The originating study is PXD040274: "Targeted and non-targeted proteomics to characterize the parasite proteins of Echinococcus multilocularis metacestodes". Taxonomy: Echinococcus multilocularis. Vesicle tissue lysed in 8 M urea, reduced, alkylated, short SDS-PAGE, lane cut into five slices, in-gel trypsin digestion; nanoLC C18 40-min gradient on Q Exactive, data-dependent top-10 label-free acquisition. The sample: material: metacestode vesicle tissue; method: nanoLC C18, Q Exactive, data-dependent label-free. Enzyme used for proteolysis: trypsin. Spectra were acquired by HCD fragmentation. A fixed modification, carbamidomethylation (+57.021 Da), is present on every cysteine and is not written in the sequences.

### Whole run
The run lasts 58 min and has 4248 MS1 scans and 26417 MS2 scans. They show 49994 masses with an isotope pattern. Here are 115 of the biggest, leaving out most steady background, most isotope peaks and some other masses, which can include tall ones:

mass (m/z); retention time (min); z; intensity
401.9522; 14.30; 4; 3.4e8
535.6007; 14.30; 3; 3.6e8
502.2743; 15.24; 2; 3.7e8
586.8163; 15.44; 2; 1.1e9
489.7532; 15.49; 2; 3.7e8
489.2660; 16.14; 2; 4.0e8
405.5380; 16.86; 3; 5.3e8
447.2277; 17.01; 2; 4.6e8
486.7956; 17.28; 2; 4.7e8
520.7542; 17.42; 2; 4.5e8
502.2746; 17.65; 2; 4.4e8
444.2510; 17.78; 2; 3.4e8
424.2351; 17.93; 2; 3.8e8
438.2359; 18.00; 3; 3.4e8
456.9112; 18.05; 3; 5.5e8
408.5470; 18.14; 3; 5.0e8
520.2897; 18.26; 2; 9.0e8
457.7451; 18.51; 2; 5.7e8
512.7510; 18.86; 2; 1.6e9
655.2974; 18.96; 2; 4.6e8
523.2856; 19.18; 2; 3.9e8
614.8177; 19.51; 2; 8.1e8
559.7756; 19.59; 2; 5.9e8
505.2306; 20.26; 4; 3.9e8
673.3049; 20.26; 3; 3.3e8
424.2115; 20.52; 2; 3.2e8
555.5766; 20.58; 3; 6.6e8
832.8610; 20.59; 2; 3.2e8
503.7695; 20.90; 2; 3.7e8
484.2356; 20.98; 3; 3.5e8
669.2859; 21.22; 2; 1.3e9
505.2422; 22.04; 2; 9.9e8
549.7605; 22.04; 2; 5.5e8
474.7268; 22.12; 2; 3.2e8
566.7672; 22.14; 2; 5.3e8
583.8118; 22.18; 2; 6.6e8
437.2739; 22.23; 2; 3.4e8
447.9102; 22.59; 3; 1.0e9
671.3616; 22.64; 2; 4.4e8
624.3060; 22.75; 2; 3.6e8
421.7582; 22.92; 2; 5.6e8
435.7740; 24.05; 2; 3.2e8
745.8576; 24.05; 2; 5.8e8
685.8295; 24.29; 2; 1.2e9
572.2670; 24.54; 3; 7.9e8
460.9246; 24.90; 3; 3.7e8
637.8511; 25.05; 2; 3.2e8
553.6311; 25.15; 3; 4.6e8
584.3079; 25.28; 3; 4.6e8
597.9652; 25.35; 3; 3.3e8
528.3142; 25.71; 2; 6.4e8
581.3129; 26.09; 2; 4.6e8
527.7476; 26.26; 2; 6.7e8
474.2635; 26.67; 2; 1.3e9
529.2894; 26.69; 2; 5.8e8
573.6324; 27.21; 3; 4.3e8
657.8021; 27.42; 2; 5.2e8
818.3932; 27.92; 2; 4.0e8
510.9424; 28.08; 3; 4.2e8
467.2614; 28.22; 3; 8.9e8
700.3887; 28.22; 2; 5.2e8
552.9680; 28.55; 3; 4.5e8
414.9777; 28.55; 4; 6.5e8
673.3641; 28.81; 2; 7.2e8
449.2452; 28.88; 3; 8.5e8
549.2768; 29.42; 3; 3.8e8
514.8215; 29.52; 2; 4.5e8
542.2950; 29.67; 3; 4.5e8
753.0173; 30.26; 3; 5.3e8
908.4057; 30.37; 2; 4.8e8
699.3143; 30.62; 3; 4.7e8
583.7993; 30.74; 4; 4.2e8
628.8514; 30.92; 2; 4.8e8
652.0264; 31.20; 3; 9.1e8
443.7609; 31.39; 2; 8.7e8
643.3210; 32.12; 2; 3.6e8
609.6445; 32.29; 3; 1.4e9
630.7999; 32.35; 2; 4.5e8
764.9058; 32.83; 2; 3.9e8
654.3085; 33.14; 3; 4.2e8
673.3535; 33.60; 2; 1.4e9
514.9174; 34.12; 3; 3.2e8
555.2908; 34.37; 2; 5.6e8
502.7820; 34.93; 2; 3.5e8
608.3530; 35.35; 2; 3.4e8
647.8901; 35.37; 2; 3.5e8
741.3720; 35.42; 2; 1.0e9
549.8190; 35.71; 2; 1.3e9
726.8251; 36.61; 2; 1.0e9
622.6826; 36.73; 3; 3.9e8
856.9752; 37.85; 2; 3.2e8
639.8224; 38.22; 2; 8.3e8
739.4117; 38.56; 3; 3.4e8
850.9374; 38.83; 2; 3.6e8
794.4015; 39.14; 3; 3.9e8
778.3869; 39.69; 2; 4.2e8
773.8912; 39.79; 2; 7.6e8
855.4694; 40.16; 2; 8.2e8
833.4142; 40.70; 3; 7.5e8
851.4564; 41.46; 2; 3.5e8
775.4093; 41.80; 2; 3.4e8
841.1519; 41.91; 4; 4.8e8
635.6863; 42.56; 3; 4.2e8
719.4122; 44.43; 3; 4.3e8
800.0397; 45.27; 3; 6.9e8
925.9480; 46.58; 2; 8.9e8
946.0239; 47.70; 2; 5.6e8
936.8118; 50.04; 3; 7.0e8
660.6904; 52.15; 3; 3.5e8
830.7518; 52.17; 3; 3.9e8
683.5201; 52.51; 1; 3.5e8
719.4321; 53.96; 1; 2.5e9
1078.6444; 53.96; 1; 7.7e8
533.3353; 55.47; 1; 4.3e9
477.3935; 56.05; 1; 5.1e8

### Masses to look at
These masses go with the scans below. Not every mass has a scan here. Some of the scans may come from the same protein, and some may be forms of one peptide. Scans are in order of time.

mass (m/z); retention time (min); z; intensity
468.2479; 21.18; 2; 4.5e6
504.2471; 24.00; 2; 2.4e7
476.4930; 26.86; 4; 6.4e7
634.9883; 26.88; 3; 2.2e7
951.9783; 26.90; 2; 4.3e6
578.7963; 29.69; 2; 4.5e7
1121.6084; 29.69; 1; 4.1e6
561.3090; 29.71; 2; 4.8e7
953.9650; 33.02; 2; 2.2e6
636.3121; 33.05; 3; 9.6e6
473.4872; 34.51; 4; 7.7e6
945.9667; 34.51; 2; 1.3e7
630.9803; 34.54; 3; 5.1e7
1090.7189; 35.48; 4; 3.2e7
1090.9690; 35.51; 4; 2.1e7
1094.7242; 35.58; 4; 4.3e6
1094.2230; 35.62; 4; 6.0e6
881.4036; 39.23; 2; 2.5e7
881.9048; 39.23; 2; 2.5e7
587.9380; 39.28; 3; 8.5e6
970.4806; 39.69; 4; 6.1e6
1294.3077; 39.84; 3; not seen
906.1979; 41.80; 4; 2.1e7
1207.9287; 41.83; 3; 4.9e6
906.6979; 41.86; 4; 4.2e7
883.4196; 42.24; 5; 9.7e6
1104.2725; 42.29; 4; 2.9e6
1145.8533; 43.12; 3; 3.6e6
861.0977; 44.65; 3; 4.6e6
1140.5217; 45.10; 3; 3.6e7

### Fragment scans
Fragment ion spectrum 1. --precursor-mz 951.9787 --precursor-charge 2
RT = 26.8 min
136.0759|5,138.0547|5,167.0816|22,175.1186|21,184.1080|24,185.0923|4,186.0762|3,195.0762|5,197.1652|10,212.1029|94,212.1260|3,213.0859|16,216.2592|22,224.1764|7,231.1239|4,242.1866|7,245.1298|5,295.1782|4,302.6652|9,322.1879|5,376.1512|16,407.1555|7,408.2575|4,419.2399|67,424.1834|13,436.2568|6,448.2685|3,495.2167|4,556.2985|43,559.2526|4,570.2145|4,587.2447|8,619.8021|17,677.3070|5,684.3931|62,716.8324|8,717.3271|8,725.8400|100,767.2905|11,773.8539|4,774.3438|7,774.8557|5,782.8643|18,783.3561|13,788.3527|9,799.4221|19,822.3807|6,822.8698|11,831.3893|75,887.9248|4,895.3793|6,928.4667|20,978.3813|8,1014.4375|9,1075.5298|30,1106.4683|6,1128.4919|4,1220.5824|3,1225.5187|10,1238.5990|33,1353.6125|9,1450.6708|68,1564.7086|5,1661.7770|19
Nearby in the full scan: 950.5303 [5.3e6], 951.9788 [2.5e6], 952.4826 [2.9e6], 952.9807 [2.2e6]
Fragment assignments: y1 +R (175.1186), y2 +F (322.1879), y3 +P (419.2399), y4 +H (556.2985), y5 +K (684.3931), y6 +D (799.4221), y7 +E (928.4667), y8 +F (1075.5298), y9 +Y (1238.5990), y9^2 (619.8021), y10 +D (1353.6125), y10^2 (677.3070), y11 +P (1450.6708), y11^2 (725.8400), y12 +N (1564.7086), y12^2 (782.8643), y13 +P (1661.7770), y13^2 (831.3893), y14^2 +I (887.9248), b2 +KI (242.1866), y9-18 (1220.5824), y11-18^2 (716.8324), y11-17^2 (717.3271), y12-18^2 (773.8539), y12-17^2 (774.3438), y13-18^2 (822.3807), y13-17^2 (822.8698), b2-18 (224.1764), b4-17 (436.2568), internal PN-28 (184.1080), internal PD-28 (185.0923), internal PN (212.1029), internal PD (213.0859), internal PF (245.1298), internal PDY (376.1512), internal PNPD (424.1834), internal PNPDY (587.2447), internal PDYFED (767.2905), Y immonium (136.0759)
Proposed sequence: KIPNPDYFEDKHPFR
P(correct): 99%

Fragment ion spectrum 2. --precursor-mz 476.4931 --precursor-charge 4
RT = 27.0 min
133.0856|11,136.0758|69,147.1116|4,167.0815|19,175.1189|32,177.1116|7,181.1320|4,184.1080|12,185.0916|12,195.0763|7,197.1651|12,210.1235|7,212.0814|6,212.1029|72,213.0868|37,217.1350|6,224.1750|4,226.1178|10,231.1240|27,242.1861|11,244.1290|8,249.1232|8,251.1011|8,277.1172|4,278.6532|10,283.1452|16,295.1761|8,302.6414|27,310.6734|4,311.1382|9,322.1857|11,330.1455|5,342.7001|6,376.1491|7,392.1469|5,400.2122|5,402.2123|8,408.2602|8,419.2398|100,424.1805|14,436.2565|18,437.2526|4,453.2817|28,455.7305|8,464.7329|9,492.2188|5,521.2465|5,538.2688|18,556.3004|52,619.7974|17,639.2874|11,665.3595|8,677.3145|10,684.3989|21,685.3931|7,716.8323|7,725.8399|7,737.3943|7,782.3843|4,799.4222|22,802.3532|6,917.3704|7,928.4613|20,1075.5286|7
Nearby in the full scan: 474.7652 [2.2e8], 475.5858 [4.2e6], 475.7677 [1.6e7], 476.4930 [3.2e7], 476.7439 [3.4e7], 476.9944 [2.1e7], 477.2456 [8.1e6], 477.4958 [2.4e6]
Same neutral mass as scan 1, at another charge and at about the same time. Recurring here: that scan's y4, y5, y6, y7, y8, y9^2, y10^2 and y11^2.
Fragment assignments: y1 +R (175.1189), y2 +F (322.1857), y3 +P (419.2398), y3^2 (210.1235), y4 +H (556.3004), y4^2 (278.6532), y5 +K (684.3989), y5^2 (342.7001), y6 +D (799.4222), y6^2 (400.2122), y7 +E (928.4613), y7^2 (464.7329), y8 +F (1075.5286), y8^2 (538.2688), y9^2 +Y (619.7974), y10^2 +D (677.3145), y11^2 +P (725.8399), b2 +KI (242.1861), b4 +PN (453.2817), b6 +PD (665.3595), y3-17 (402.2123), y7-18^2 (455.7305), y11-18^2 (716.8323), b2-18 (224.1750), b4-17 (436.2565), internal PN-28 (184.1080), internal PD-28 (185.0916), internal PN (212.1029), internal PD (213.0868), internal DK (244.1290), internal FE-28 (249.1232), internal FE (277.1172), internal YF-28 (283.1452), internal YF (311.1382), internal PDY (376.1491), internal FED (392.1469), internal PNPD (424.1805), Y immonium (136.0758)
Proposed sequence: KIPNPDYFEDKHPFR
P(correct): 99%

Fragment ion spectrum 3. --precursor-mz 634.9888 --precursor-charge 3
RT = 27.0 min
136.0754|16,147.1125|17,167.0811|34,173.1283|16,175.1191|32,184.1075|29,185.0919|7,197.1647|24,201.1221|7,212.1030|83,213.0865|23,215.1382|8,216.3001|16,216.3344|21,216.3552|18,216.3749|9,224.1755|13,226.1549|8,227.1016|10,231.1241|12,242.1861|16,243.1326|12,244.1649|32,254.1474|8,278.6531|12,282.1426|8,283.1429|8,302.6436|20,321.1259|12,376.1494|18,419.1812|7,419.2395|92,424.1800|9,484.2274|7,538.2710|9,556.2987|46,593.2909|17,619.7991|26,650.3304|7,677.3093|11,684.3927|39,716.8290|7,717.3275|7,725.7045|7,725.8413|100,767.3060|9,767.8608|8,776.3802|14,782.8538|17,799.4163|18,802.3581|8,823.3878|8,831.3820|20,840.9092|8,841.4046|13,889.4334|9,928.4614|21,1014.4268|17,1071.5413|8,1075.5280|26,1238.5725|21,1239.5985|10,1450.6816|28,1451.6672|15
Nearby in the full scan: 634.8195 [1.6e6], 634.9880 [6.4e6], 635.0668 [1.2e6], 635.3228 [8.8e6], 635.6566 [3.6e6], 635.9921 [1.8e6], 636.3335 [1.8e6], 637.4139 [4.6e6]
Same neutral mass as scan 2, in a different charge state and at about the same time. The peaks in common include that scan's y5, y6, y7, y8, y8^2, y9^2, y10^2 and y11^2.
Fragment assignments: y1 +R (175.1191), y3 +PF (419.2395), y4 +H (556.2987), y4^2 (278.6531), y5 +K (684.3927), y6 +D (799.4163), y7 +E (928.4614), y8 +F (1075.5280), y8^2 (538.2710), y9^2 +Y (619.7991), y10^2 +D (677.3093), y11 +P (1450.6816), y11^2 (725.8413), y12^2 +N (782.8538), y13^2 +P (831.3820), b2 +KI (242.1861), y11-18^2 (716.8290), y11-17^2 (717.3275), b2-18 (224.1755), internal PN-28 (184.1075), internal PD-28 (185.0919), internal PN (212.1030), internal PD (213.0865), internal PDY (376.1494), internal PNPD (424.1800), Y immonium (136.0754)
Proposed sequence: KIPNPDYFEDKHPFR
P(correct): 99%

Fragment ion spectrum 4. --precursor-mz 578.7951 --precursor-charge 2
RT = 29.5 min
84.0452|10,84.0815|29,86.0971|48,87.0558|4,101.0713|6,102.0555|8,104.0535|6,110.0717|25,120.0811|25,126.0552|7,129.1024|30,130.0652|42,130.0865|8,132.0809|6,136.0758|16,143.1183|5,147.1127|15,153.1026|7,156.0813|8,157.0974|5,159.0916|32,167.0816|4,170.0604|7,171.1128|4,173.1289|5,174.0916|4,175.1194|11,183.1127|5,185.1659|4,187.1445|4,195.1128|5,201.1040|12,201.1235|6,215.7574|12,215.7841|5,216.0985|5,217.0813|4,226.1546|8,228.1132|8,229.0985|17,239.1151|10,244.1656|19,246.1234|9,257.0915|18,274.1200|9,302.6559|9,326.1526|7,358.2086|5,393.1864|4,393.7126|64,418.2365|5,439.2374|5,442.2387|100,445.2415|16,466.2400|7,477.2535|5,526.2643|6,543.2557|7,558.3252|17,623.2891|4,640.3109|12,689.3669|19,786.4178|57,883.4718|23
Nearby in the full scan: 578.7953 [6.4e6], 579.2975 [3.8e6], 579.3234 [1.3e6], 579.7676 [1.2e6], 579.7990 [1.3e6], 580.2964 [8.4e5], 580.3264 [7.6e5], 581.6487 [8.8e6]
Fragment assignments: y1 +K (147.1127), y2 +P (244.1656), y3 +N (358.2086), y4 +S (445.2415), y5 +I (558.3252), y6 +M (689.3669), y7 +P (786.4178), y7^2 (393.7126), y8 +P (883.4718), y8^2 (442.2387), b2 +WS (274.1200), y1-18 (129.1024), y1-17 (130.0865), y2-18 (226.1546), a2 (246.1234), internal IS-28 (173.1289), internal IS-18 (183.1127), internal PP (195.1128), internal PM-28 (201.1040), internal IS (201.1235), internal PM (229.0985), internal PPM (326.1526), internal PPMI (439.2374), internal PMISN (543.2557), internal PPMISN (640.3109), K-17 immonium (84.0815), L/I immonium (86.0971), N immonium (87.0558), M immonium (104.0535), W immonium (159.0916)
Proposed sequence: WSPPMISNPK
P(correct): 99%

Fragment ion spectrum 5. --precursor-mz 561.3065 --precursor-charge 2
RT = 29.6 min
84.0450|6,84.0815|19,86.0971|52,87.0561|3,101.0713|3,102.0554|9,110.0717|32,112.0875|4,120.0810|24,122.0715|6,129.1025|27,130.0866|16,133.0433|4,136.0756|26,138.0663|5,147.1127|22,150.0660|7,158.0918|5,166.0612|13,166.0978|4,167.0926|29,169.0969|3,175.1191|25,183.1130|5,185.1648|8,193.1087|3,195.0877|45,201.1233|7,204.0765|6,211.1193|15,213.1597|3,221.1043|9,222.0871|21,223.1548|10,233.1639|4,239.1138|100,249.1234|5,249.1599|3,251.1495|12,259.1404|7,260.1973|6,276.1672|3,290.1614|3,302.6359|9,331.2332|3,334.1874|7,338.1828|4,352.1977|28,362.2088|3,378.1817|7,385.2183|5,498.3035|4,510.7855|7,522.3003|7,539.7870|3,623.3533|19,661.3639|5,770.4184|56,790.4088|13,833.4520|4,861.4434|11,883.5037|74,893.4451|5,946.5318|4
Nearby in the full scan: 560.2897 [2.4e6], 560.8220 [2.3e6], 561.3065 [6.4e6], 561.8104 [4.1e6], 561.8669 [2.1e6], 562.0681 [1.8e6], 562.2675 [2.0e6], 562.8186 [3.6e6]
Fragment assignments: y1 +R (175.1191), y2 +T (276.1672), y4 +FV (522.3003), y5 +T (623.3533), y6 +F (770.4184), y7 +L (883.5037), y8^2 +H (510.7855), b2 +TH (239.1138), b3 +L (352.1977), y1-17 (158.0918), y2-17 (259.1404), b2-18 (221.1043), b3-18 (334.1874), a2 (211.1193), internal VT-18 (183.1130), internal VT (201.1233), internal HL-28 (223.1548), internal FT (249.1234), internal HL (251.1495), internal LFT (362.2088), L/I immonium (86.0971), H immonium (110.0717), R-17 immonium (112.0875), F immonium (120.0810)
Proposed sequence: THLFTFVTR
P(correct): 99%

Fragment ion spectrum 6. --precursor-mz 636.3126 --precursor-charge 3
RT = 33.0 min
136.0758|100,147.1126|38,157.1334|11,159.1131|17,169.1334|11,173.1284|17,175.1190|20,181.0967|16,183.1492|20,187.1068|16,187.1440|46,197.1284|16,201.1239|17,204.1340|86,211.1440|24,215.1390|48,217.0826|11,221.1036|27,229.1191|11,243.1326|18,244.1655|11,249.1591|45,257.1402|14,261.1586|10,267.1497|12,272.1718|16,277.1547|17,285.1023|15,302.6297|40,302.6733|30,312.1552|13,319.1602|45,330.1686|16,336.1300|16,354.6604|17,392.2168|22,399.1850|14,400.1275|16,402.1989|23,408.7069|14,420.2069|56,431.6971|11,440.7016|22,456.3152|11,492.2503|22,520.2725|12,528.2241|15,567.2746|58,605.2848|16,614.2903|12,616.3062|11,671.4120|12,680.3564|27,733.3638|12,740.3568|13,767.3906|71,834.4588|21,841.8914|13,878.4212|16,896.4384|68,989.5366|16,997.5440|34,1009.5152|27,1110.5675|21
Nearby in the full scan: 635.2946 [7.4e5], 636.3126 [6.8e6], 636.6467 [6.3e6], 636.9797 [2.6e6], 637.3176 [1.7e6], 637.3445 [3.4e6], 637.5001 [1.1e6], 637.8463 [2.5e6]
Fragment assignments: y1 +K (147.1126), y2 +G (204.1340), y3 +D (319.1602), y4 +T (420.2069), y5 +F (567.2746), y6 +L (680.3564), y7 +S (767.3906), y8 +E (896.4384), y9 +L (1009.5152), y10 +T (1110.5675), b2 +HM(+15.99) (285.1023), b3 +D (400.1275), b4 +K (528.2241), b7^2 +PTA (399.1850), b11^2 (614.2903), y2-17 (187.1068), y4-18 (402.1989), y8-18 (878.4212), b2-64 (221.1036), b3-64 (336.1300), b6-18^2 (354.6604), b7-64 (733.3638), b8-18^2 (440.7016), b11-18^2 (605.2848), internal SL-28 (173.1284), internal TL-28 (187.1440), internal TL-18 (197.1284), internal SL (201.1239), internal TL (215.1390), internal ES (217.0826), internal LE (243.1326), internal LF (261.1586)
Proposed sequence: HM(+15.99)DKPTATLESLFTDGK
P(correct): 99%

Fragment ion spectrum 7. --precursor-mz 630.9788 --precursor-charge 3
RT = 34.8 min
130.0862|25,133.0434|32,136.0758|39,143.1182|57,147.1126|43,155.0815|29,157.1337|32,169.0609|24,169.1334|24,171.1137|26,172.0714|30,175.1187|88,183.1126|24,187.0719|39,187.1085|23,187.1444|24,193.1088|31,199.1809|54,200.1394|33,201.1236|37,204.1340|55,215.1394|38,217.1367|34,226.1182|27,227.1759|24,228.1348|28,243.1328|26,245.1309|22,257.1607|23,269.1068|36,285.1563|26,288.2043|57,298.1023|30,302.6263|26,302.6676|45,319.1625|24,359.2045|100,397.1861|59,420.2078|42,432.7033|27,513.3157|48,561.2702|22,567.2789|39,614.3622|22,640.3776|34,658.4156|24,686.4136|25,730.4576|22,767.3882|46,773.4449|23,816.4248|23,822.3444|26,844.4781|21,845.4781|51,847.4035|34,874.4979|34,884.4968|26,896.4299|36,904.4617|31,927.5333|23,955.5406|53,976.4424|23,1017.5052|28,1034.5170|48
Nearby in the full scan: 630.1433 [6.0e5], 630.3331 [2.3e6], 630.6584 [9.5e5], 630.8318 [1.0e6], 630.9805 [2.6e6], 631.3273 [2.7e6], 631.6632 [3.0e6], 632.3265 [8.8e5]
Against scan 6, the neutral mass is about 16.00 Da lighter. The peaks in common include scan 6's y1, y2, y3, y4, y5, y7 and y8. Shifted by that mass: that scan's b2 to 269.1068.
Fragment assignments: y1 +K (147.1126), y2 +G (204.1340), y3 +D (319.1625), y4 +T (420.2078), y5 +F (567.2789), y7 +SL (767.3882), y8 +E (896.4299), b2 +HM (269.1068), y1-17 (130.0862), y2-17 (187.1085), b8-18^2 (432.7033)
Proposed sequence: HMDKPTATLESLFTDGK
P(correct): 99%

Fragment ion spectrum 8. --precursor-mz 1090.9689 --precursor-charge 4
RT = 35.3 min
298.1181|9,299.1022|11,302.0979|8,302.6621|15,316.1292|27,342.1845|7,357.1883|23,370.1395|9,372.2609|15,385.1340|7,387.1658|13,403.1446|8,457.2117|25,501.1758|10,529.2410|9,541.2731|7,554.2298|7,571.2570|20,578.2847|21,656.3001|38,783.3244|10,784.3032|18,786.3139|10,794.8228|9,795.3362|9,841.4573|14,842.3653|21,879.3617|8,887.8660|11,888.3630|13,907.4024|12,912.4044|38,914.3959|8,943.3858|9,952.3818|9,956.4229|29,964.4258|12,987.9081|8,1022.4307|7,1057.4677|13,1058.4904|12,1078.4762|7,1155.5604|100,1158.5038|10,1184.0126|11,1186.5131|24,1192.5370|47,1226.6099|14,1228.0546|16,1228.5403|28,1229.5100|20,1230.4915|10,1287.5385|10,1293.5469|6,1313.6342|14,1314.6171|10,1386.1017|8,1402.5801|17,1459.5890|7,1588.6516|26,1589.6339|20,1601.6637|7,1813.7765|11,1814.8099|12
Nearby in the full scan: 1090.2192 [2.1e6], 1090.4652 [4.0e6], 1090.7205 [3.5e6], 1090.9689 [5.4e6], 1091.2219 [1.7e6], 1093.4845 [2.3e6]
Fragment assignments: y3 +KPK (372.2609), y7 (841.4573), y9 +GC (1058.4904), y10 +P (1155.5604), y10^2 (578.2847), y11 +A (1226.6099), y12 +S (1313.6342), y16 (1813.7765), y16^2 (907.4024), y17^2 +N (964.4258), y19^2 +ID (1078.4762), y21^2 +PM (1192.5370), y22^2 +A (1228.0546), b3 +AER (357.1883), b5 +PS (541.2731), b6 +D (656.3001), b7 +W (842.3653), b8 +N (956.4229), b9 +T (1057.4677), b9^2 (529.2410), b10 +E (1186.5131), b11 +T (1287.5385), b12 +D (1402.5801), b13 +G (1459.5890), b14 +E (1588.6516), b14^2 (794.8228), b15^2 +W (887.8660), b16^2 +E (952.3818), b17^2 +A (987.9081), b20^2 +PMI (1158.5038), y21-17^2 (1184.0126), b14-17^2 (786.3139), b15-17^2 (879.3617), b16-18^2 (943.3858), internal EW-18 (298.1181), internal DGE (302.0979), internal EW (316.1292), internal PMI (342.1845), internal WEA (387.1658), internal ETDG (403.1446), internal PMID (457.2117), internal PDCQ (501.1758), internal PMIDN (571.2570), b15^2+i (888.3630)
Proposed sequence: AERPSDWNTETDGEWEAPMIDNPDCQSAPGCGPWEKPK at M+3
P(correct): 95%

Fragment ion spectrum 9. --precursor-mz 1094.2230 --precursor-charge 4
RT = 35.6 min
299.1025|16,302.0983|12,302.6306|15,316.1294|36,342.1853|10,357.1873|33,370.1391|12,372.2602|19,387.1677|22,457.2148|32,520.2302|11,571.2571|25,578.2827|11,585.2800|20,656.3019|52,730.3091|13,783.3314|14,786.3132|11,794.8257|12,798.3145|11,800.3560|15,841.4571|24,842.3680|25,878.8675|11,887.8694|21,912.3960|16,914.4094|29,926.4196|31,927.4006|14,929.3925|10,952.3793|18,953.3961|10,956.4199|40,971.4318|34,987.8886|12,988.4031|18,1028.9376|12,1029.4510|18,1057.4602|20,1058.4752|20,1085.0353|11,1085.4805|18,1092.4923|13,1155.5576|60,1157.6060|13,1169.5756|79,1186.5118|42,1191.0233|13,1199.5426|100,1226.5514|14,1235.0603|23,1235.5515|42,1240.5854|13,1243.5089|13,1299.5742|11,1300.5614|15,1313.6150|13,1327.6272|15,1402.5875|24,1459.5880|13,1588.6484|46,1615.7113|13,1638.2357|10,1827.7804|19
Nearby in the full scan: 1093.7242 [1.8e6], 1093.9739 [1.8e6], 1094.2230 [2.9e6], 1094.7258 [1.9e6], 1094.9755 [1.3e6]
Fragment assignments: y3 +KPK (372.2602), y7 (841.4571), y10 +PGC (1155.5576), y10^2 (578.2827), y12 +SA (1313.6150), y23^2 (1300.5614), y24^3 +W (929.3925), b3 +AER (357.1873), b6 +PSD (656.3019), b7 +W (842.3680), b8 +N (956.4199), b9 +T (1057.4602), b10 +E (1186.5118), b12 +TD (1402.5875), b13 +G (1459.5880), b13^2 (730.3091), b14 +E (1588.6484), b14^2 (794.8257), b15^2 +W (887.8694), b16^2 +E (952.3793), b9-18^2 (520.2302), b14-17^2 (786.3132), b15-18^2 (878.8675), internal DGE (302.0983), internal APM(+15.99) (316.1294), internal WEA (387.1677)
Proposed sequence: AERPSDWNTETDGEWEAPM(+15.99)IDNPDCQSAPGCGPWEKPK
P(correct): 90%

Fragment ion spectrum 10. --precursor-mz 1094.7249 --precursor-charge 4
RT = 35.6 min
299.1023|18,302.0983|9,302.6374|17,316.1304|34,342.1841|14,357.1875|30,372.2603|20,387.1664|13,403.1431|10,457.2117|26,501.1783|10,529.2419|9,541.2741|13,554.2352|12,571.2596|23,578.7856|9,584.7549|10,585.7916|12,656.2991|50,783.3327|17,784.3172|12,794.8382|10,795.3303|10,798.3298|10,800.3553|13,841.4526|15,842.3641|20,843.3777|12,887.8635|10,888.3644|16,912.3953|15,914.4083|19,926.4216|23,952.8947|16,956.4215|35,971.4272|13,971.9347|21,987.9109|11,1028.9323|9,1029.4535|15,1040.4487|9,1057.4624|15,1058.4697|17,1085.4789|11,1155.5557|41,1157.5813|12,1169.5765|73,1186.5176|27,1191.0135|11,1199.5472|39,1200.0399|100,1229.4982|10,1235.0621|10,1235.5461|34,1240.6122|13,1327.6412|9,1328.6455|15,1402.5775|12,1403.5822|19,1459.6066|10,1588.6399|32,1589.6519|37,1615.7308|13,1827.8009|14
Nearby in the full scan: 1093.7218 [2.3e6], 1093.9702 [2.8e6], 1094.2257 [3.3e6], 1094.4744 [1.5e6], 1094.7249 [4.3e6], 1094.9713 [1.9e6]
Fragment assignments: y3 +KPK (372.2603), y7 (841.4526), y10 +PGC (1155.5557), b3 +AER (357.1875), b5 +PS (541.2741), b6 +D (656.2991), b7 +W (842.3641), b8 +N (956.4215), b9 +T (1057.4624), b9^2 (529.2419), b10 +E (1186.5176), b12 +TD (1402.5775), b13 +G (1459.6066), b14 +E (1588.6399), b14^2 (794.8382), b15^2 +W (887.8635), b17^2 +EA (987.9109), b9-17 (1040.4487), b10-18^2 (584.7549), internal DGE (302.0983), internal APM(+15.99) (316.1304), internal WEA (387.1664), internal ETDG (403.1431), internal PDCQ (501.1783), b15^2+i (888.3644), b9+i (1058.4697), b12+i (1403.5822), b14+i (1589.6519)
Proposed sequence: AERPSDWNTETDGEWEAPM(+15.99)IDNPDCQSAPGCGPWEKPK at M+2
P(correct): 80%
Other candidates: AERPSDWNTETDGEWEAPM(+15.99)IDN(+0.98)PDCQSAPGCGPWEKPK at M+1 (5%)
Deamidation and a 13C precursor both add about 1 Da.

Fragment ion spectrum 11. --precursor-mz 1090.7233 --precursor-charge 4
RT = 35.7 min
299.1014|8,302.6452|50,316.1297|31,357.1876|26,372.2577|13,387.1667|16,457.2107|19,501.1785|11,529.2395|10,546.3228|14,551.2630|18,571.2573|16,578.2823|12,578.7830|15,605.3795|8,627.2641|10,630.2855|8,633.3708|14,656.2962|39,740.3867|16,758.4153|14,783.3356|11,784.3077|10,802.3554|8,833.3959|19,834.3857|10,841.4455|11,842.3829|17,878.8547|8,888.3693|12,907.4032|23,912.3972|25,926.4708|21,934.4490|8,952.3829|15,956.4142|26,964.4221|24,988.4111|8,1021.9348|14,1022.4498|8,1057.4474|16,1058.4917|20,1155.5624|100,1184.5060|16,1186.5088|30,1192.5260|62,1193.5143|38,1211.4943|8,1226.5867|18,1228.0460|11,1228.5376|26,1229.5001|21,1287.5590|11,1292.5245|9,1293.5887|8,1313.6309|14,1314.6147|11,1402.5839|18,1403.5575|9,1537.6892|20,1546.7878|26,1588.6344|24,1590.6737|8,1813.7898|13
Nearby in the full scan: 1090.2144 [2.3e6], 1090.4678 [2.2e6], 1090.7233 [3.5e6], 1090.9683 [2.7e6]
Fragment assignments: y3 +KPK (372.2577), y7 (841.4455), y9 +GC (1058.4917), y10 +P (1155.5624), y10^2 (578.2823), y11 +A (1226.5867), y12 +S (1313.6309), y16 (1813.7898), y16^2 (907.4032), y17^2 +N (964.4221), y18^2 +D (1021.9348), y21^2 +PMI (1192.5260), y22^2 +A (1228.0460), b3 +AER (357.1876), b6 +PSD (656.2962), b7 +W (842.3829), b8 +N (956.4142), b9^2 +T (529.2395), b10 +E (1186.5088), b11 +T (1287.5590), b12 +D (1402.5839), b14 +GE (1588.6344), b16^2 +WE (952.3829), b15-18^2 (878.8547), internal EW (316.1297), internal WEA (387.1667), internal PMID (457.2107), internal PDCQ (501.1785), y10^2+i (578.7830), y22^2+i (1228.5376)
Proposed sequence: AERPSDWNTETDGEWEAPMIDNPDCQSAPGCGPWEKPK at M+2
P(correct): 99%

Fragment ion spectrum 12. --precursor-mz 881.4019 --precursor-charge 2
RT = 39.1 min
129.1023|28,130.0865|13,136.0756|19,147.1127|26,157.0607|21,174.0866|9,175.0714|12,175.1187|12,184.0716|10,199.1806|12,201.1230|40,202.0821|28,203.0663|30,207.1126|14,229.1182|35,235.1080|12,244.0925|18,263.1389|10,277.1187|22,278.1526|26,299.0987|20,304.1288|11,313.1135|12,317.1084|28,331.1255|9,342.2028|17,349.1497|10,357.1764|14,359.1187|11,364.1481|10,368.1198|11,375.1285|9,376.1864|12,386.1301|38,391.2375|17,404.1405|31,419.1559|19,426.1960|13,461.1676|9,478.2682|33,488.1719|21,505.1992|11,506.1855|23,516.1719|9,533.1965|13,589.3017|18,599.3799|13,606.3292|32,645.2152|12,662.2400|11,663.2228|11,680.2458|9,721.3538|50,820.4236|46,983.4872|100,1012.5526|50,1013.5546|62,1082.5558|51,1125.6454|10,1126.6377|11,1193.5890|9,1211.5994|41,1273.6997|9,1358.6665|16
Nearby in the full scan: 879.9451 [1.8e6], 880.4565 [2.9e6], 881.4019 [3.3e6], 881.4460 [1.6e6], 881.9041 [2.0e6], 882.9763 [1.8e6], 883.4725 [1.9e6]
Fragment assignments: y1 +K (147.1127), y2 +M (278.1526), y3 +L (391.2375), y4 +S (478.2682), y5 +Q (606.3292), y6 +D (721.3538), y7 +V (820.4236), y8 +Y (983.4872), y9 +V (1082.5558), y10 +E (1211.5994), y11 +F (1358.6665), b2 +SD (203.0663), b3 +N (317.1084), b4 +S (404.1405), b6 +FE (680.2458), y1-18 (129.1023), y1-17 (130.0865), y5-17 (589.3017), y10-18 (1193.5890), b3-18 (299.0987), b4-18 (386.1301), b5-18 (533.1965), b6-18 (662.2400), b6-17 (663.2228), a2 (175.0714), internal NS-28 (174.0866), internal NS-18 (184.0716), internal SL (201.1230), internal NS (202.0821), internal SF-28 (207.1126), internal EV (229.1182), internal SF (235.1080), internal DQ (244.0925), internal VY (263.1389), internal FE (277.1187), internal DQS-18 (313.1135), internal DQS (331.1255), internal NSF (349.1497), internal SFE (364.1481), internal FEV (376.1864), Y immonium (136.0756)
Proposed sequence: SDNSFEVYVDQSLMK
P(correct): 99%

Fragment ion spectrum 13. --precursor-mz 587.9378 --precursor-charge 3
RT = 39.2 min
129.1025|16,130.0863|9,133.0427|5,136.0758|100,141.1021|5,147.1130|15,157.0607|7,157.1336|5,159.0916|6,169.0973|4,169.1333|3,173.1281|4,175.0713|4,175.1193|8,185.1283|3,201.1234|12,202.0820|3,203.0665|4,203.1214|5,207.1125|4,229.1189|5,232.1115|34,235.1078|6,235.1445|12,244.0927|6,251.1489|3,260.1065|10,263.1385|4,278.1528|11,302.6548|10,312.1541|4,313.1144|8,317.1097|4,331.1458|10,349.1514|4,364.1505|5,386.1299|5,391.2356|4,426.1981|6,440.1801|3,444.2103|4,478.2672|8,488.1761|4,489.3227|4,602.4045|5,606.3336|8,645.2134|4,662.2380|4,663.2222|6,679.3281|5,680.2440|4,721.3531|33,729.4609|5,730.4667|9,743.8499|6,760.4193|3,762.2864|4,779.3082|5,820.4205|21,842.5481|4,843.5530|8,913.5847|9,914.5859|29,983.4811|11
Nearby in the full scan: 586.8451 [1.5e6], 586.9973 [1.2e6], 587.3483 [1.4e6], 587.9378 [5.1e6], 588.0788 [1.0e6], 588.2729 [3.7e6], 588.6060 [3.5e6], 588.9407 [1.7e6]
Same neutral mass as scan 12, at another charge and at about the same time. Shared peaks include that scan's y1, y2, y3, y4, y5, y6, y7 and y8.
Fragment assignments: y1 +K (147.1130), y2 +M (278.1528), y3 +L (391.2356), y4 +S (478.2672), y5 +Q (606.3336), y6 +D (721.3531), y7 +V (820.4205), y8 +Y (983.4811), b2 +SD (203.0665), b3 +N (317.1097), b6 +SFE (680.2440), b7 +V (779.3082), y1-18 (129.1025), y1-17 (130.0863), b4-18 (386.1299), b6-18 (662.2380), b6-17 (663.2222), b7-17 (762.2864), a2 (175.0713), internal SL-28 (173.1281), internal SL (201.1234), internal NS (202.0820), internal SF-28 (207.1125), internal EV (229.1189), internal SF (235.1078), internal VY-28 (235.1445), internal DQ (244.0927), internal VY (263.1385), internal NSF (349.1514), internal SFE (364.1505), internal DQSL (444.2103), Y immonium (136.0758)
Proposed sequence: SDNSFEVYVDQSLMK
P(correct): 99%

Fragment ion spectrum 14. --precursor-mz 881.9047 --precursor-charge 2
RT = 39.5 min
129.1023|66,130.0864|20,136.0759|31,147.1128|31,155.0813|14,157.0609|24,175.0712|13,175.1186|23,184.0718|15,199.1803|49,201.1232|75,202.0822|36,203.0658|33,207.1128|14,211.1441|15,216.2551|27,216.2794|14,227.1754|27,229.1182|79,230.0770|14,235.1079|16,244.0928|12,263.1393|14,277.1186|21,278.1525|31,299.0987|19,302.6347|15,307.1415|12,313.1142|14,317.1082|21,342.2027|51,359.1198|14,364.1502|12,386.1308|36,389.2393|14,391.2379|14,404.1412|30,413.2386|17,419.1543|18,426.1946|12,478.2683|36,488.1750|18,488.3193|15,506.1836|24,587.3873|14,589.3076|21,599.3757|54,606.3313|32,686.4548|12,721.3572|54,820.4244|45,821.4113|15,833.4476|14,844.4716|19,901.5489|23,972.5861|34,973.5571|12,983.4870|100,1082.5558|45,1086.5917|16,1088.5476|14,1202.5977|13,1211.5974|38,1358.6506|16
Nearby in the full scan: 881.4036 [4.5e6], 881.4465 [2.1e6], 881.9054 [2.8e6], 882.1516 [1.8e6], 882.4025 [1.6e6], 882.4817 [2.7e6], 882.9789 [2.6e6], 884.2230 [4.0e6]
Fragment assignments: y1 +K (147.1128), y2 +M (278.1525), y3 +L (391.2379), y4 +S (478.2683), y5 +Q (606.3313), y6 +D (721.3572), y7 +V (820.4244), y8 +Y (983.4870), y9 +V (1082.5558), y10 +E (1211.5974), y11 +F (1358.6506), b2 +SD (203.0658), b3 +N (317.1082), b4 +S (404.1412), y1-18 (129.1023), y1-17 (130.0864), y5-17 (589.3076), b3-18 (299.0987), b4-18 (386.1308), a2 (175.0712), internal SFE (364.1502), Y immonium (136.0759)
Proposed sequence: SDNSFEVYVDQSLMK at M+1
P(correct): 99%

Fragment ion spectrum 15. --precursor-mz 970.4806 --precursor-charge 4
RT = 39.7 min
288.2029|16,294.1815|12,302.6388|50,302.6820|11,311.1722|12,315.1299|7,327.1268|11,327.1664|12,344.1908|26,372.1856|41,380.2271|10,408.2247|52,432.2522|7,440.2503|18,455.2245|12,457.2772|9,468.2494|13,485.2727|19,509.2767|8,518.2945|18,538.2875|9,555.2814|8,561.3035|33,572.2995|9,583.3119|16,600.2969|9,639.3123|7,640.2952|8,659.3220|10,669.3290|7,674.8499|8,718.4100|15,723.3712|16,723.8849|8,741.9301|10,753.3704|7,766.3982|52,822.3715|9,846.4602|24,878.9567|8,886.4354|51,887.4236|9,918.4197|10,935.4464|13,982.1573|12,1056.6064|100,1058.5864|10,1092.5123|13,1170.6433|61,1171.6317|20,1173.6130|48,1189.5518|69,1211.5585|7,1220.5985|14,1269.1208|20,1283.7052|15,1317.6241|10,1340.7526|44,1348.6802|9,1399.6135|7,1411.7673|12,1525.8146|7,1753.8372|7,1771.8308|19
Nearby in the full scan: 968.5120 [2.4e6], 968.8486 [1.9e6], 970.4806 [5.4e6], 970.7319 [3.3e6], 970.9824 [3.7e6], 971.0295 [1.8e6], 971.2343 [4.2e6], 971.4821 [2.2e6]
Fragment assignments: y3 +REK (432.2522), y4 +E (561.3035), y8 (1092.5123), y9 +P (1189.5518), y10 +K (1317.6241), y10^2 (659.3220), y11^2 +K (723.3712), y14 +PND (1771.8308), y14^2 (886.4354), y20^2 (1220.5985), y21^2 +P (1269.1208), y25^3 (982.1573), b4 (372.1856), b5 +L (485.2727), b6 +S (572.2995), b9 +DFT (935.4464), y14-18 (1753.8372), b5-17 (468.2494), b6-17 (555.2814), b7-18 (669.3290), b9-17 (918.4197), a4 (344.1908), a5 (457.2772), internal PPV (294.1815), internal PVN (311.1722), internal DPN (327.1268), internal PPVN (408.2247), internal PNDK (455.2245), internal PPTEI (538.2875)
Proposed sequence: SGNLLSDFTPPVNPPTEIIDPNDKKPETWDEREK
P(correct): 90%

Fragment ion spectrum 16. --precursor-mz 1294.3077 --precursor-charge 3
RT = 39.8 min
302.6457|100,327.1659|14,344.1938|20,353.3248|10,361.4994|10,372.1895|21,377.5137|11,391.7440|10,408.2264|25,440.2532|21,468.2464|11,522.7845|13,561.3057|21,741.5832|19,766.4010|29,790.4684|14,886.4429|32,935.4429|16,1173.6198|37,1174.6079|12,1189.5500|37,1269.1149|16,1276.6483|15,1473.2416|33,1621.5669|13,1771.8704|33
Fragment assignments: y4 (561.3057), y9 (1189.5500), y14 (1771.8704), y14^2 (886.4429), y21^2 (1269.1149), y25^2 (1473.2416), b4 (372.1895), b9 (935.4429), b5-17 (468.2464), a4 (344.1938)
Proposed sequence: SGNLLSDFTPPVN(+0.98)PPTEIIDPNDKKPETWDEREK at M+1
P(correct): 35%
Other candidates: SGNLLSDFTPPVNPPTEIIDPNDKKPETWDEREK at M+2 (25%); anything else (40%)
Deamidation and a 13C precursor both add about 1 Da.

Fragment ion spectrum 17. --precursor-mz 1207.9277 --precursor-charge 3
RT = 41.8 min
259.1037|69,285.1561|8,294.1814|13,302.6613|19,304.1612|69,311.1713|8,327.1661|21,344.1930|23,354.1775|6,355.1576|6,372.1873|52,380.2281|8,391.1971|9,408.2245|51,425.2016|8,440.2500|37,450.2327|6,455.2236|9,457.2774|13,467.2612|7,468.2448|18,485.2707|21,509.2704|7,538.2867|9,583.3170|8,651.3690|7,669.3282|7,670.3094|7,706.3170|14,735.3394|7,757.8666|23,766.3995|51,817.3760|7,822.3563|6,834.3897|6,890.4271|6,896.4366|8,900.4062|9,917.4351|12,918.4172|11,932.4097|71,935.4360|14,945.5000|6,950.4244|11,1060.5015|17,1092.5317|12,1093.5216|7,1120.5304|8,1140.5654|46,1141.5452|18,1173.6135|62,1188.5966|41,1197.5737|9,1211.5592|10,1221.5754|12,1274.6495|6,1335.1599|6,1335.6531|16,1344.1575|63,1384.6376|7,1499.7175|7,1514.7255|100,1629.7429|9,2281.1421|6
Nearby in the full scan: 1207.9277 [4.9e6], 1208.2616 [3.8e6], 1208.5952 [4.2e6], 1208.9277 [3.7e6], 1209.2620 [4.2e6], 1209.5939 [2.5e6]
Compared with scan 15, this peptide measures about 257.13 Da lighter. Shared peaks include scan 15's b4, b5 and b9. Shifted by that mass, divided by the ion's charge: scan 15's y9 to 932.4097 (y7 here), y10 to 1060.5015 (y8 here), y14 to 1514.7255 (y12 here), y14^2 to 757.8666 (y12^2 here), y21^2 to 1140.5654 (y19^2 here).
Fragment assignments: y2 +ER (304.1612), y5 +TWD (706.3170), y7 +PE (932.4097), y8 +K (1060.5015), y9 +K (1188.5966), y12 +PND (1514.7255), y12^2 (757.8666), y13 +D (1629.7429), y19^2 (1140.5654), y20^2 +N (1197.5737), y23^2 +PPV (1344.1575), b3 +SGN (259.1037), b4 +L (372.1873), b5 +L (485.2707), b8 +SDF (834.3897), b9 +T (935.4360), y23-18^2 (1335.1599), y23-17^2 (1335.6531), b4-18 (354.1775), b4-17 (355.1576), b5-18 (467.2612), b5-17 (468.2448), b7-18 (669.3282), b7-17 (670.3094), b8-17 (817.3760), b9-18 (917.4351), b9-17 (918.4172), a4 (344.1930), a5 (457.2774), internal GNL (285.1561), internal PPV (294.1814), internal PVN (311.1713), internal PPVN (408.2245), internal PPTE (425.2016), internal PNDK (455.2236), internal PPTEI (538.2867), internal PNDKK (583.3170), internal PPTEII (651.3690)
Proposed sequence: SGNLLSDFTPPVNPPTEIIDPNDKKPETWDER
P(correct): 90%

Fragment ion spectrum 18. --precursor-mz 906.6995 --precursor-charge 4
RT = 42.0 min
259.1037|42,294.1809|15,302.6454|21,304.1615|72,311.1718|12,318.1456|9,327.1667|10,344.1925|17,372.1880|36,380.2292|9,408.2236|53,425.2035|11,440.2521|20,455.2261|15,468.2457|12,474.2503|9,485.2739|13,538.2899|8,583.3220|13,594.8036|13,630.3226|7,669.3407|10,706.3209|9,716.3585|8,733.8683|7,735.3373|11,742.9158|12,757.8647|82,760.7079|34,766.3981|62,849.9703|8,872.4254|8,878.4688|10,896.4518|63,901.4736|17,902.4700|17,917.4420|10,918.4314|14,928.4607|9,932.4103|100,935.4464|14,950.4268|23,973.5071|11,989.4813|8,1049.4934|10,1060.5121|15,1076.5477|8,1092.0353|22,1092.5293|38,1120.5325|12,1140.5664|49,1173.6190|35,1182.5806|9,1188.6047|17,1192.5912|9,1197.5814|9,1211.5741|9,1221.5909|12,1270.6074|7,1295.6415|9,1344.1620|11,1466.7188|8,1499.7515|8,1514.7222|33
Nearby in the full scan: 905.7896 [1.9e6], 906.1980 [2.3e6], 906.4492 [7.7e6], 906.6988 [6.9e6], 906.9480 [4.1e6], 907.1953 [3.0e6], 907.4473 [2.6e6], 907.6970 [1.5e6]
Fragment assignments: y2 +ER (304.1615), y5 +TWD (706.3209), y7 +PE (932.4103), y8 +K (1060.5121), y9 +K (1188.6047), y9^2 (594.8036), y12 +PND (1514.7222), y12^2 (757.8647), y15^2 +IID (928.4607), y18^2 +PTE (1092.0353), y19^2 +P (1140.5664), y19^3 (760.7079), y20^2 +N (1197.5814), y22^2 +PV (1295.6415), y23^2 +P (1344.1620), y23^3 (896.4518), b3 +SGN (259.1037), b4 +L (372.1880), b5 +L (485.2739), b9 (935.4464), b5-17 (468.2457), b9-18 (917.4420), a4 (344.1925), internal PPV (294.1809), internal PVN (311.1718), internal PPVN (408.2236), internal PPTE (425.2035), internal PNDK (455.2261), internal PPTEI (538.2899), internal PNDKK (583.3220), internal PTEIID (669.3407), y18^2+i (1092.5293)
Proposed sequence: SGNLLSDFTPPVNPPTEIIDPNDKKPETWDER at M+2
P(correct): 90%

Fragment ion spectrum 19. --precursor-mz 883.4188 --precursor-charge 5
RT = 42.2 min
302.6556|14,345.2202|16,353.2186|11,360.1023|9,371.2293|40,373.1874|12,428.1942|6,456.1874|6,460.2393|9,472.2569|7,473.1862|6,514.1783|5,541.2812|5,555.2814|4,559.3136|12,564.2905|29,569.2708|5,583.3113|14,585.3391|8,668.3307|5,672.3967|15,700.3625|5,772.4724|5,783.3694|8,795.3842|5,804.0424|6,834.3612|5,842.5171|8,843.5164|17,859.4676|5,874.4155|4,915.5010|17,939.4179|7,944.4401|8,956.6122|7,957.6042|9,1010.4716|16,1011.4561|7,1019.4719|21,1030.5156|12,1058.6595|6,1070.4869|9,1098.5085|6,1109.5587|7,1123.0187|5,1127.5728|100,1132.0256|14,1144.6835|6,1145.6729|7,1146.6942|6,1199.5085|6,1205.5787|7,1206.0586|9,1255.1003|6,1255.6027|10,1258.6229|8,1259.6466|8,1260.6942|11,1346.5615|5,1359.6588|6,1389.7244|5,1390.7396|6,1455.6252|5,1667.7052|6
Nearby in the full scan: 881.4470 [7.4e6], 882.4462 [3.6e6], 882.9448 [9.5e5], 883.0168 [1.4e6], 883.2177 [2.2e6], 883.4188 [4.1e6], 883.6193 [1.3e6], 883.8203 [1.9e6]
Fragment assignments: y4 (460.2393), y5 +V (559.3136), y6 +L (672.3967), y8 +GW (915.5010), y9 +D (1030.5156), y10 +P (1127.5728), y10^2 (564.2905), y11 +M (1258.6229), y12 +T (1359.6588), b3 +EKI (371.2293), b5 +PD (583.3113), b7 +PD (795.3842), b18^2 (1019.4719), b20^2 +PQ (1132.0256), b21^2 +F (1205.5787), b21^3 (804.0424), b22^2 +V (1255.1003), y10-18 (1109.5587), y10-18^2 (555.2814), b3-18 (353.2186), b18-18^2 (1010.4716), b20-18^2 (1123.0187), internal DED (360.1023), internal PQF (373.1874), internal PDGW (456.1874), internal PQFV (472.2569), internal IDED (473.1862), internal PDGWL (569.2708), internal PQFVI (585.3391), internal PQFVID (700.3625), b22^2+i (1255.6027)
Proposed sequence: EKIPDPDAKKPDDWDESAPQFVIDEDATMPDGWLVDTPK at M+2
P(correct): 90%

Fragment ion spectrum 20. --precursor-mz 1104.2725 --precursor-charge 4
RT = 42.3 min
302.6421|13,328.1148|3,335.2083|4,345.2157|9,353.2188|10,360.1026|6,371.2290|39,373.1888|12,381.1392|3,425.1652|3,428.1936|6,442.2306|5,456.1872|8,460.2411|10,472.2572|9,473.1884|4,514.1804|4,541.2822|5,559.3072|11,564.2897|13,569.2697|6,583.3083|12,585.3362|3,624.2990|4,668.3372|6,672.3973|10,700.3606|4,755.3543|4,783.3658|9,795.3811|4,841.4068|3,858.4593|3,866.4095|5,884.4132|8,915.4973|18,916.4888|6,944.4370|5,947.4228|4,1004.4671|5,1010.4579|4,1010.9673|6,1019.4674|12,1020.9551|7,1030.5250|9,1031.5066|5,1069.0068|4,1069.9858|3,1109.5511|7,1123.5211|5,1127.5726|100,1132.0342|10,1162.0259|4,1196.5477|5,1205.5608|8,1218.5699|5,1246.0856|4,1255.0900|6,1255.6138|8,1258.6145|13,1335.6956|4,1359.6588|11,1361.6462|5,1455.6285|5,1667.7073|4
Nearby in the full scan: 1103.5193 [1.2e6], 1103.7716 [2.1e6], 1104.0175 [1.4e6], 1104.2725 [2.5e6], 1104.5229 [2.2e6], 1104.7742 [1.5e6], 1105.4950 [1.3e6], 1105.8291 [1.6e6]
Fragment assignments: y3 +TPK (345.2157), y4 +D (460.2411), y5 +V (559.3072), y6 +L (672.3973), y7 +W (858.4593), y8 +G (915.4973), y9 +D (1030.5250), y10 +P (1127.5726), y10^2 (564.2897), y11 +M (1258.6145), y12 +T (1359.6588), b3 +EKI (371.2290), b5 +PD (583.3083), b7 +PD (795.3811), b8 +A (866.4095), b18^2 (1019.4674), b20^2 +PQ (1132.0342), b21^2 +F (1205.5608), b22^2 +V (1255.0900), y4-18 (442.2306), y10-18 (1109.5511), b3-18 (353.2188), b18-18^2 (1010.4579), b18-17^2 (1010.9673), b20-17^2 (1123.5211), b21-18^2 (1196.5477), b22-18^2 (1246.0856), internal DPD (328.1148), internal DED (360.1026), internal PQF (373.1888), internal PDPD (425.1652), internal PDGW (456.1872), internal PQFV (472.2572), internal IDED (473.1884), internal PDGWL (569.2697), internal PQFVI (585.3362), internal PDPDAK (624.2990), internal PDGWLV (668.3372)
Proposed sequence: EKIPDPDAKKPDDWDESAPQFVIDEDATMPDGWLVDTPK at M+3
P(correct): 90%

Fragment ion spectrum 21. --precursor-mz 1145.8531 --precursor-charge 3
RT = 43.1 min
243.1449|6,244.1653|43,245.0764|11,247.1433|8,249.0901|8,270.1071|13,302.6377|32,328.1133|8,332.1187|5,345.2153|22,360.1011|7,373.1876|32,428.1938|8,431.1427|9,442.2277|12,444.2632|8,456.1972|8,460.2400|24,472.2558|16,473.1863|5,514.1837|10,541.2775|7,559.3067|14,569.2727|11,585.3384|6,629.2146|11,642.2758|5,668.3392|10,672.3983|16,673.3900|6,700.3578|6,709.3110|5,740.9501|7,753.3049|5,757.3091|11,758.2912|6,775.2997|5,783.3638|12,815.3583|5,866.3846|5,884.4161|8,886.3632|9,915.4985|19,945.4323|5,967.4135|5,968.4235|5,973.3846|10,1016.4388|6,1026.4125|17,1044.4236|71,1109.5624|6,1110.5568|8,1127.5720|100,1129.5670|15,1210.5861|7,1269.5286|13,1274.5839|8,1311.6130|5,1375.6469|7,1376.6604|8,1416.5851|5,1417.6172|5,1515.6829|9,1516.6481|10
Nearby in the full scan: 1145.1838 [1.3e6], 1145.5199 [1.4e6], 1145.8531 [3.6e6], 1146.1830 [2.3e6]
Fragment assignments: y2 +PK (244.1653), y3 +T (345.2153), y4 +D (460.2400), y5 +V (559.3067), y6 +L (672.3983), y8 +GW (915.4985), y10 +PD (1127.5720), y11 +M(+15.99) (1274.5839), y12 +T (1375.6469), b5 (642.2758), b6 +D (757.3091), b7 +E (886.3632), b8 +S (973.3846), b9 +A (1044.4236), b11 +PQ (1269.5286), b12 +F (1416.5851), b13 +V (1515.6829), y4-18 (442.2277), y10-18 (1109.5624), y10-17 (1110.5568), b9-18 (1026.4125), internal DE (245.0764), internal FV (247.1433), internal TM(+15.99) (249.0901), internal PDG (270.1071), internal PDD (328.1133), internal DED (360.1011), internal PQF (373.1876), internal DEDA (431.1427), internal PQFV (472.2558), internal IDED (473.1863), internal PDGWL (569.2727), internal PQFVI (585.3384), internal PDDWD (629.2146), internal PDGWLV (668.3392), y12+i (1376.6604)
Proposed sequence: KPDDWDESAPQFVIDEDATM(+15.99)PDGWLVDTPK at M+2
P(correct): 99%

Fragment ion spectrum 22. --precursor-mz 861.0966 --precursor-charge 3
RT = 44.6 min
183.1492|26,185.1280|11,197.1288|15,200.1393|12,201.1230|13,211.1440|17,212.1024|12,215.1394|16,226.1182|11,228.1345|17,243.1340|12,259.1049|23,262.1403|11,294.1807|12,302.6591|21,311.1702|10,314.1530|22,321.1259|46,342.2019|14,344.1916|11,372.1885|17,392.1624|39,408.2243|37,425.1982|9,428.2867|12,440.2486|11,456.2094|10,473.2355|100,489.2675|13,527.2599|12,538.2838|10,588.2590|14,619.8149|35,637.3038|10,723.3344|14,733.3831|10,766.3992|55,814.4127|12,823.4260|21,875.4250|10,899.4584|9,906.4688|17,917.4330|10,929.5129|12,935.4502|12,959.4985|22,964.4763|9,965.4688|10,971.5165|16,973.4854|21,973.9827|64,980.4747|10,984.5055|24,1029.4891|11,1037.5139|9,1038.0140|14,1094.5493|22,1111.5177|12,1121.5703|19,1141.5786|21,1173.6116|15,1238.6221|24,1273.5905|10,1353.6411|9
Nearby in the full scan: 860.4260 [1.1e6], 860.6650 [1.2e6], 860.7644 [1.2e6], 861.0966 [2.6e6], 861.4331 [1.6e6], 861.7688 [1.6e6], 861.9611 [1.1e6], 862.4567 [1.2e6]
Fragment assignments: y2 +DK (262.1403), y4 +PN (473.2355), y5 +D (588.2590), y10 (1141.5786), y11 +P (1238.6221), y11^2 (619.8149), y15^2 (823.4260), b3 +SGN (259.1049), b4 +L (372.1885), b9 (935.4502), y4-17 (456.2094), y14-17^2 (766.3992), y15-18^2 (814.4127), b9-18 (917.4330), a4 (344.1916), internal PPV (294.1807), internal PVN (311.1702), internal IID (342.2019), internal PPVN (408.2243), internal PPTEI (538.2838)
Proposed sequence: SGNLLSDFTPPVNPPTEIIDPNDK at M+1
P(correct): 75%
Other candidates: SGNLLSDFTPPVN(+0.98)PPTEIIDPNDK (15%)
Deamidation and a 13C precursor both add about 1 Da.

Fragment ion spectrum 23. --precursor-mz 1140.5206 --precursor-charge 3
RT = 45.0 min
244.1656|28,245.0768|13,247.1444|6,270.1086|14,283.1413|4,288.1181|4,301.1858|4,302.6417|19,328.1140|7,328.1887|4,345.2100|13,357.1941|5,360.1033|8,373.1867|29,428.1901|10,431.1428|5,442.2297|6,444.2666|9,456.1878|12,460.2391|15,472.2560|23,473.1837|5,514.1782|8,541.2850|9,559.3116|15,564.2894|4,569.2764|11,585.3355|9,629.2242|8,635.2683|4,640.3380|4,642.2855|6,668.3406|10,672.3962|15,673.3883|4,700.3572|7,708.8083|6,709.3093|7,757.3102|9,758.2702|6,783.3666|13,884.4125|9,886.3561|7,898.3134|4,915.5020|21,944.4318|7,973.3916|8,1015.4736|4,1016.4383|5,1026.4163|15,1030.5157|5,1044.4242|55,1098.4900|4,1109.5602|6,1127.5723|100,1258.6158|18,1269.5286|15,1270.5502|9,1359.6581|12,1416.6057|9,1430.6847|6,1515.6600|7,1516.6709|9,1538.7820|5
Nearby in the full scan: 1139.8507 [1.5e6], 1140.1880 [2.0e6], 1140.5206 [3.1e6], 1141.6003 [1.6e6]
Fragment assignments: y2 +PK (244.1656), y3 +T (345.2100), y4 +D (460.2391), y5 +V (559.3116), y6 +L (672.3962), y8 +GW (915.5020), y9 +D (1030.5157), y10 +P (1127.5723), y10^2 (564.2894), y11 +M (1258.6158), y12 +T (1359.6581), y13 +A (1430.6847), b5 (642.2855), b6 +D (757.3102), b7 +E (886.3561), b8 +S (973.3916), b9 +A (1044.4242), b11 +PQ (1269.5286), b11^2 (635.2683), b12 +F (1416.6057), b12^2 (708.8083), b13 +V (1515.6600), y3-17 (328.1887), y4-18 (442.2297), y10-18 (1109.5602), b9-18 (1026.4163), internal DE (245.0768), internal FV (247.1444), internal PDG (270.1086), internal ESA (288.1181), internal PDD (328.1140), internal GWL (357.1941), internal DED (360.1033), internal PQF (373.1867), internal DEDA (431.1428), internal PDGW (456.1878), internal PQFV (472.2560), internal IDED (473.1837), internal PQFVI (585.3355), internal PDGWLV (668.3406), b12^2+i (709.3093), b13+i (1516.6709)
Proposed sequence: KPDDWDESAPQFVIDEDATMPDGWLVDTPK at M+2
P(correct): 99%

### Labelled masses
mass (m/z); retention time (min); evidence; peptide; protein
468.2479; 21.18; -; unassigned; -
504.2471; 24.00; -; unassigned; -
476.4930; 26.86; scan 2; KIPNPDYFEDKHPFR; Calnexin (A0A068YFY2)
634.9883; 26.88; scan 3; KIPNPDYFEDKHPFR; Calnexin (A0A068YFY2)
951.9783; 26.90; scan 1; KIPNPDYFEDKHPFR; Calnexin (A0A068YFY2)
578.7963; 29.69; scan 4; WSPPMISNPK; Calnexin (A0A068YFY2)
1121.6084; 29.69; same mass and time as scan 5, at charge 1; THLFTFVTR; Calnexin (A0A068YFY2)
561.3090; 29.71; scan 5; THLFTFVTR; Calnexin (A0A068YFY2)
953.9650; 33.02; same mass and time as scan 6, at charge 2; HM(+15.99)DKPTATLESLFTDGK; Calnexin (A0A068YFY2)
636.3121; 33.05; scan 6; HM(+15.99)DKPTATLESLFTDGK; Calnexin (A0A068YFY2)
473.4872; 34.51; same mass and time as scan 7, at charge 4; HMDKPTATLESLFTDGK; Calnexin (A0A068YFY2)
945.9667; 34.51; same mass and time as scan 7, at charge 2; HMDKPTATLESLFTDGK; Calnexin (A0A068YFY2)
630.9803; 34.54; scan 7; HMDKPTATLESLFTDGK; Calnexin (A0A068YFY2)
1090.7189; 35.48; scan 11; AERPSDWNTETDGEWEAPMIDNPDCQSAPGCGPWEKPK at M+2; Calnexin (A0A068YFY2)
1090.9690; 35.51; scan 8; AERPSDWNTETDGEWEAPMIDNPDCQSAPGCGPWEKPK at M+3; Calnexin (A0A068YFY2)
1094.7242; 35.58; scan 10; AERPSDWNTETDGEWEAPM(+15.99)IDNPDCQSAPGCGPWEKPK at M+2 (uncertain); Calnexin (A0A068YFY2)
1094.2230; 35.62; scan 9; AERPSDWNTETDGEWEAPM(+15.99)IDNPDCQSAPGCGPWEKPK; Calnexin (A0A068YFY2)
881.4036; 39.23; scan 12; SDNSFEVYVDQSLMK; Calnexin (A0A068YFY2)
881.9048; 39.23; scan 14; SDNSFEVYVDQSLMK at M+1; Calnexin (A0A068YFY2)
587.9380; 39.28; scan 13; SDNSFEVYVDQSLMK; Calnexin (A0A068YFY2)
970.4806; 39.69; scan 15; SGNLLSDFTPPVNPPTEIIDPNDKKPETWDEREK; Calnexin (A0A068YFY2)
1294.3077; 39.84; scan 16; SGNLLSDFTPPVN(+0.98)PPTEIIDPNDKKPETWDEREK at M+1 (only a guess); Calnexin (A0A068YFY2), if the peptide is right
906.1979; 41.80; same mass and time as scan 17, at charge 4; SGNLLSDFTPPVNPPTEIIDPNDKKPETWDER; Calnexin (A0A068YFY2)
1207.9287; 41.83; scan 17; SGNLLSDFTPPVNPPTEIIDPNDKKPETWDER; Calnexin (A0A068YFY2)
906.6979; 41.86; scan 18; SGNLLSDFTPPVNPPTEIIDPNDKKPETWDER at M+2; Calnexin (A0A068YFY2)
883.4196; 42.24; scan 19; EKIPDPDAKKPDDWDESAPQFVIDEDATMPDGWLVDTPK at M+2; Calnexin (A0A068YFY2)
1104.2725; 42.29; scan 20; EKIPDPDAKKPDDWDESAPQFVIDEDATMPDGWLVDTPK at M+3; Calnexin (A0A068YFY2)
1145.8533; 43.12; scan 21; KPDDWDESAPQFVIDEDATM(+15.99)PDGWLVDTPK at M+2; Calnexin (A0A068YFY2)
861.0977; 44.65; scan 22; SGNLLSDFTPPVNPPTEIIDPNDK at M+1 (uncertain); Calnexin (A0A068YFY2)
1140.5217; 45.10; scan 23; KPDDWDESAPQFVIDEDATMPDGWLVDTPK at M+2; Calnexin (A0A068YFY2)

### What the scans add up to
- Scans 1, 2, 3, 4, 5, 6, 7, 8, 9, 10, 11, 12, 13, 14, 15, 17, 18, 19, 20, 21, 22 and 23: 11 peptides of Calnexin (EmuJ_000875100, A0A068YFY2). These scans cover residues 208-319, 326-363, 373-382 and 391-405 of its 571 residues. Scan 16 may belong here too.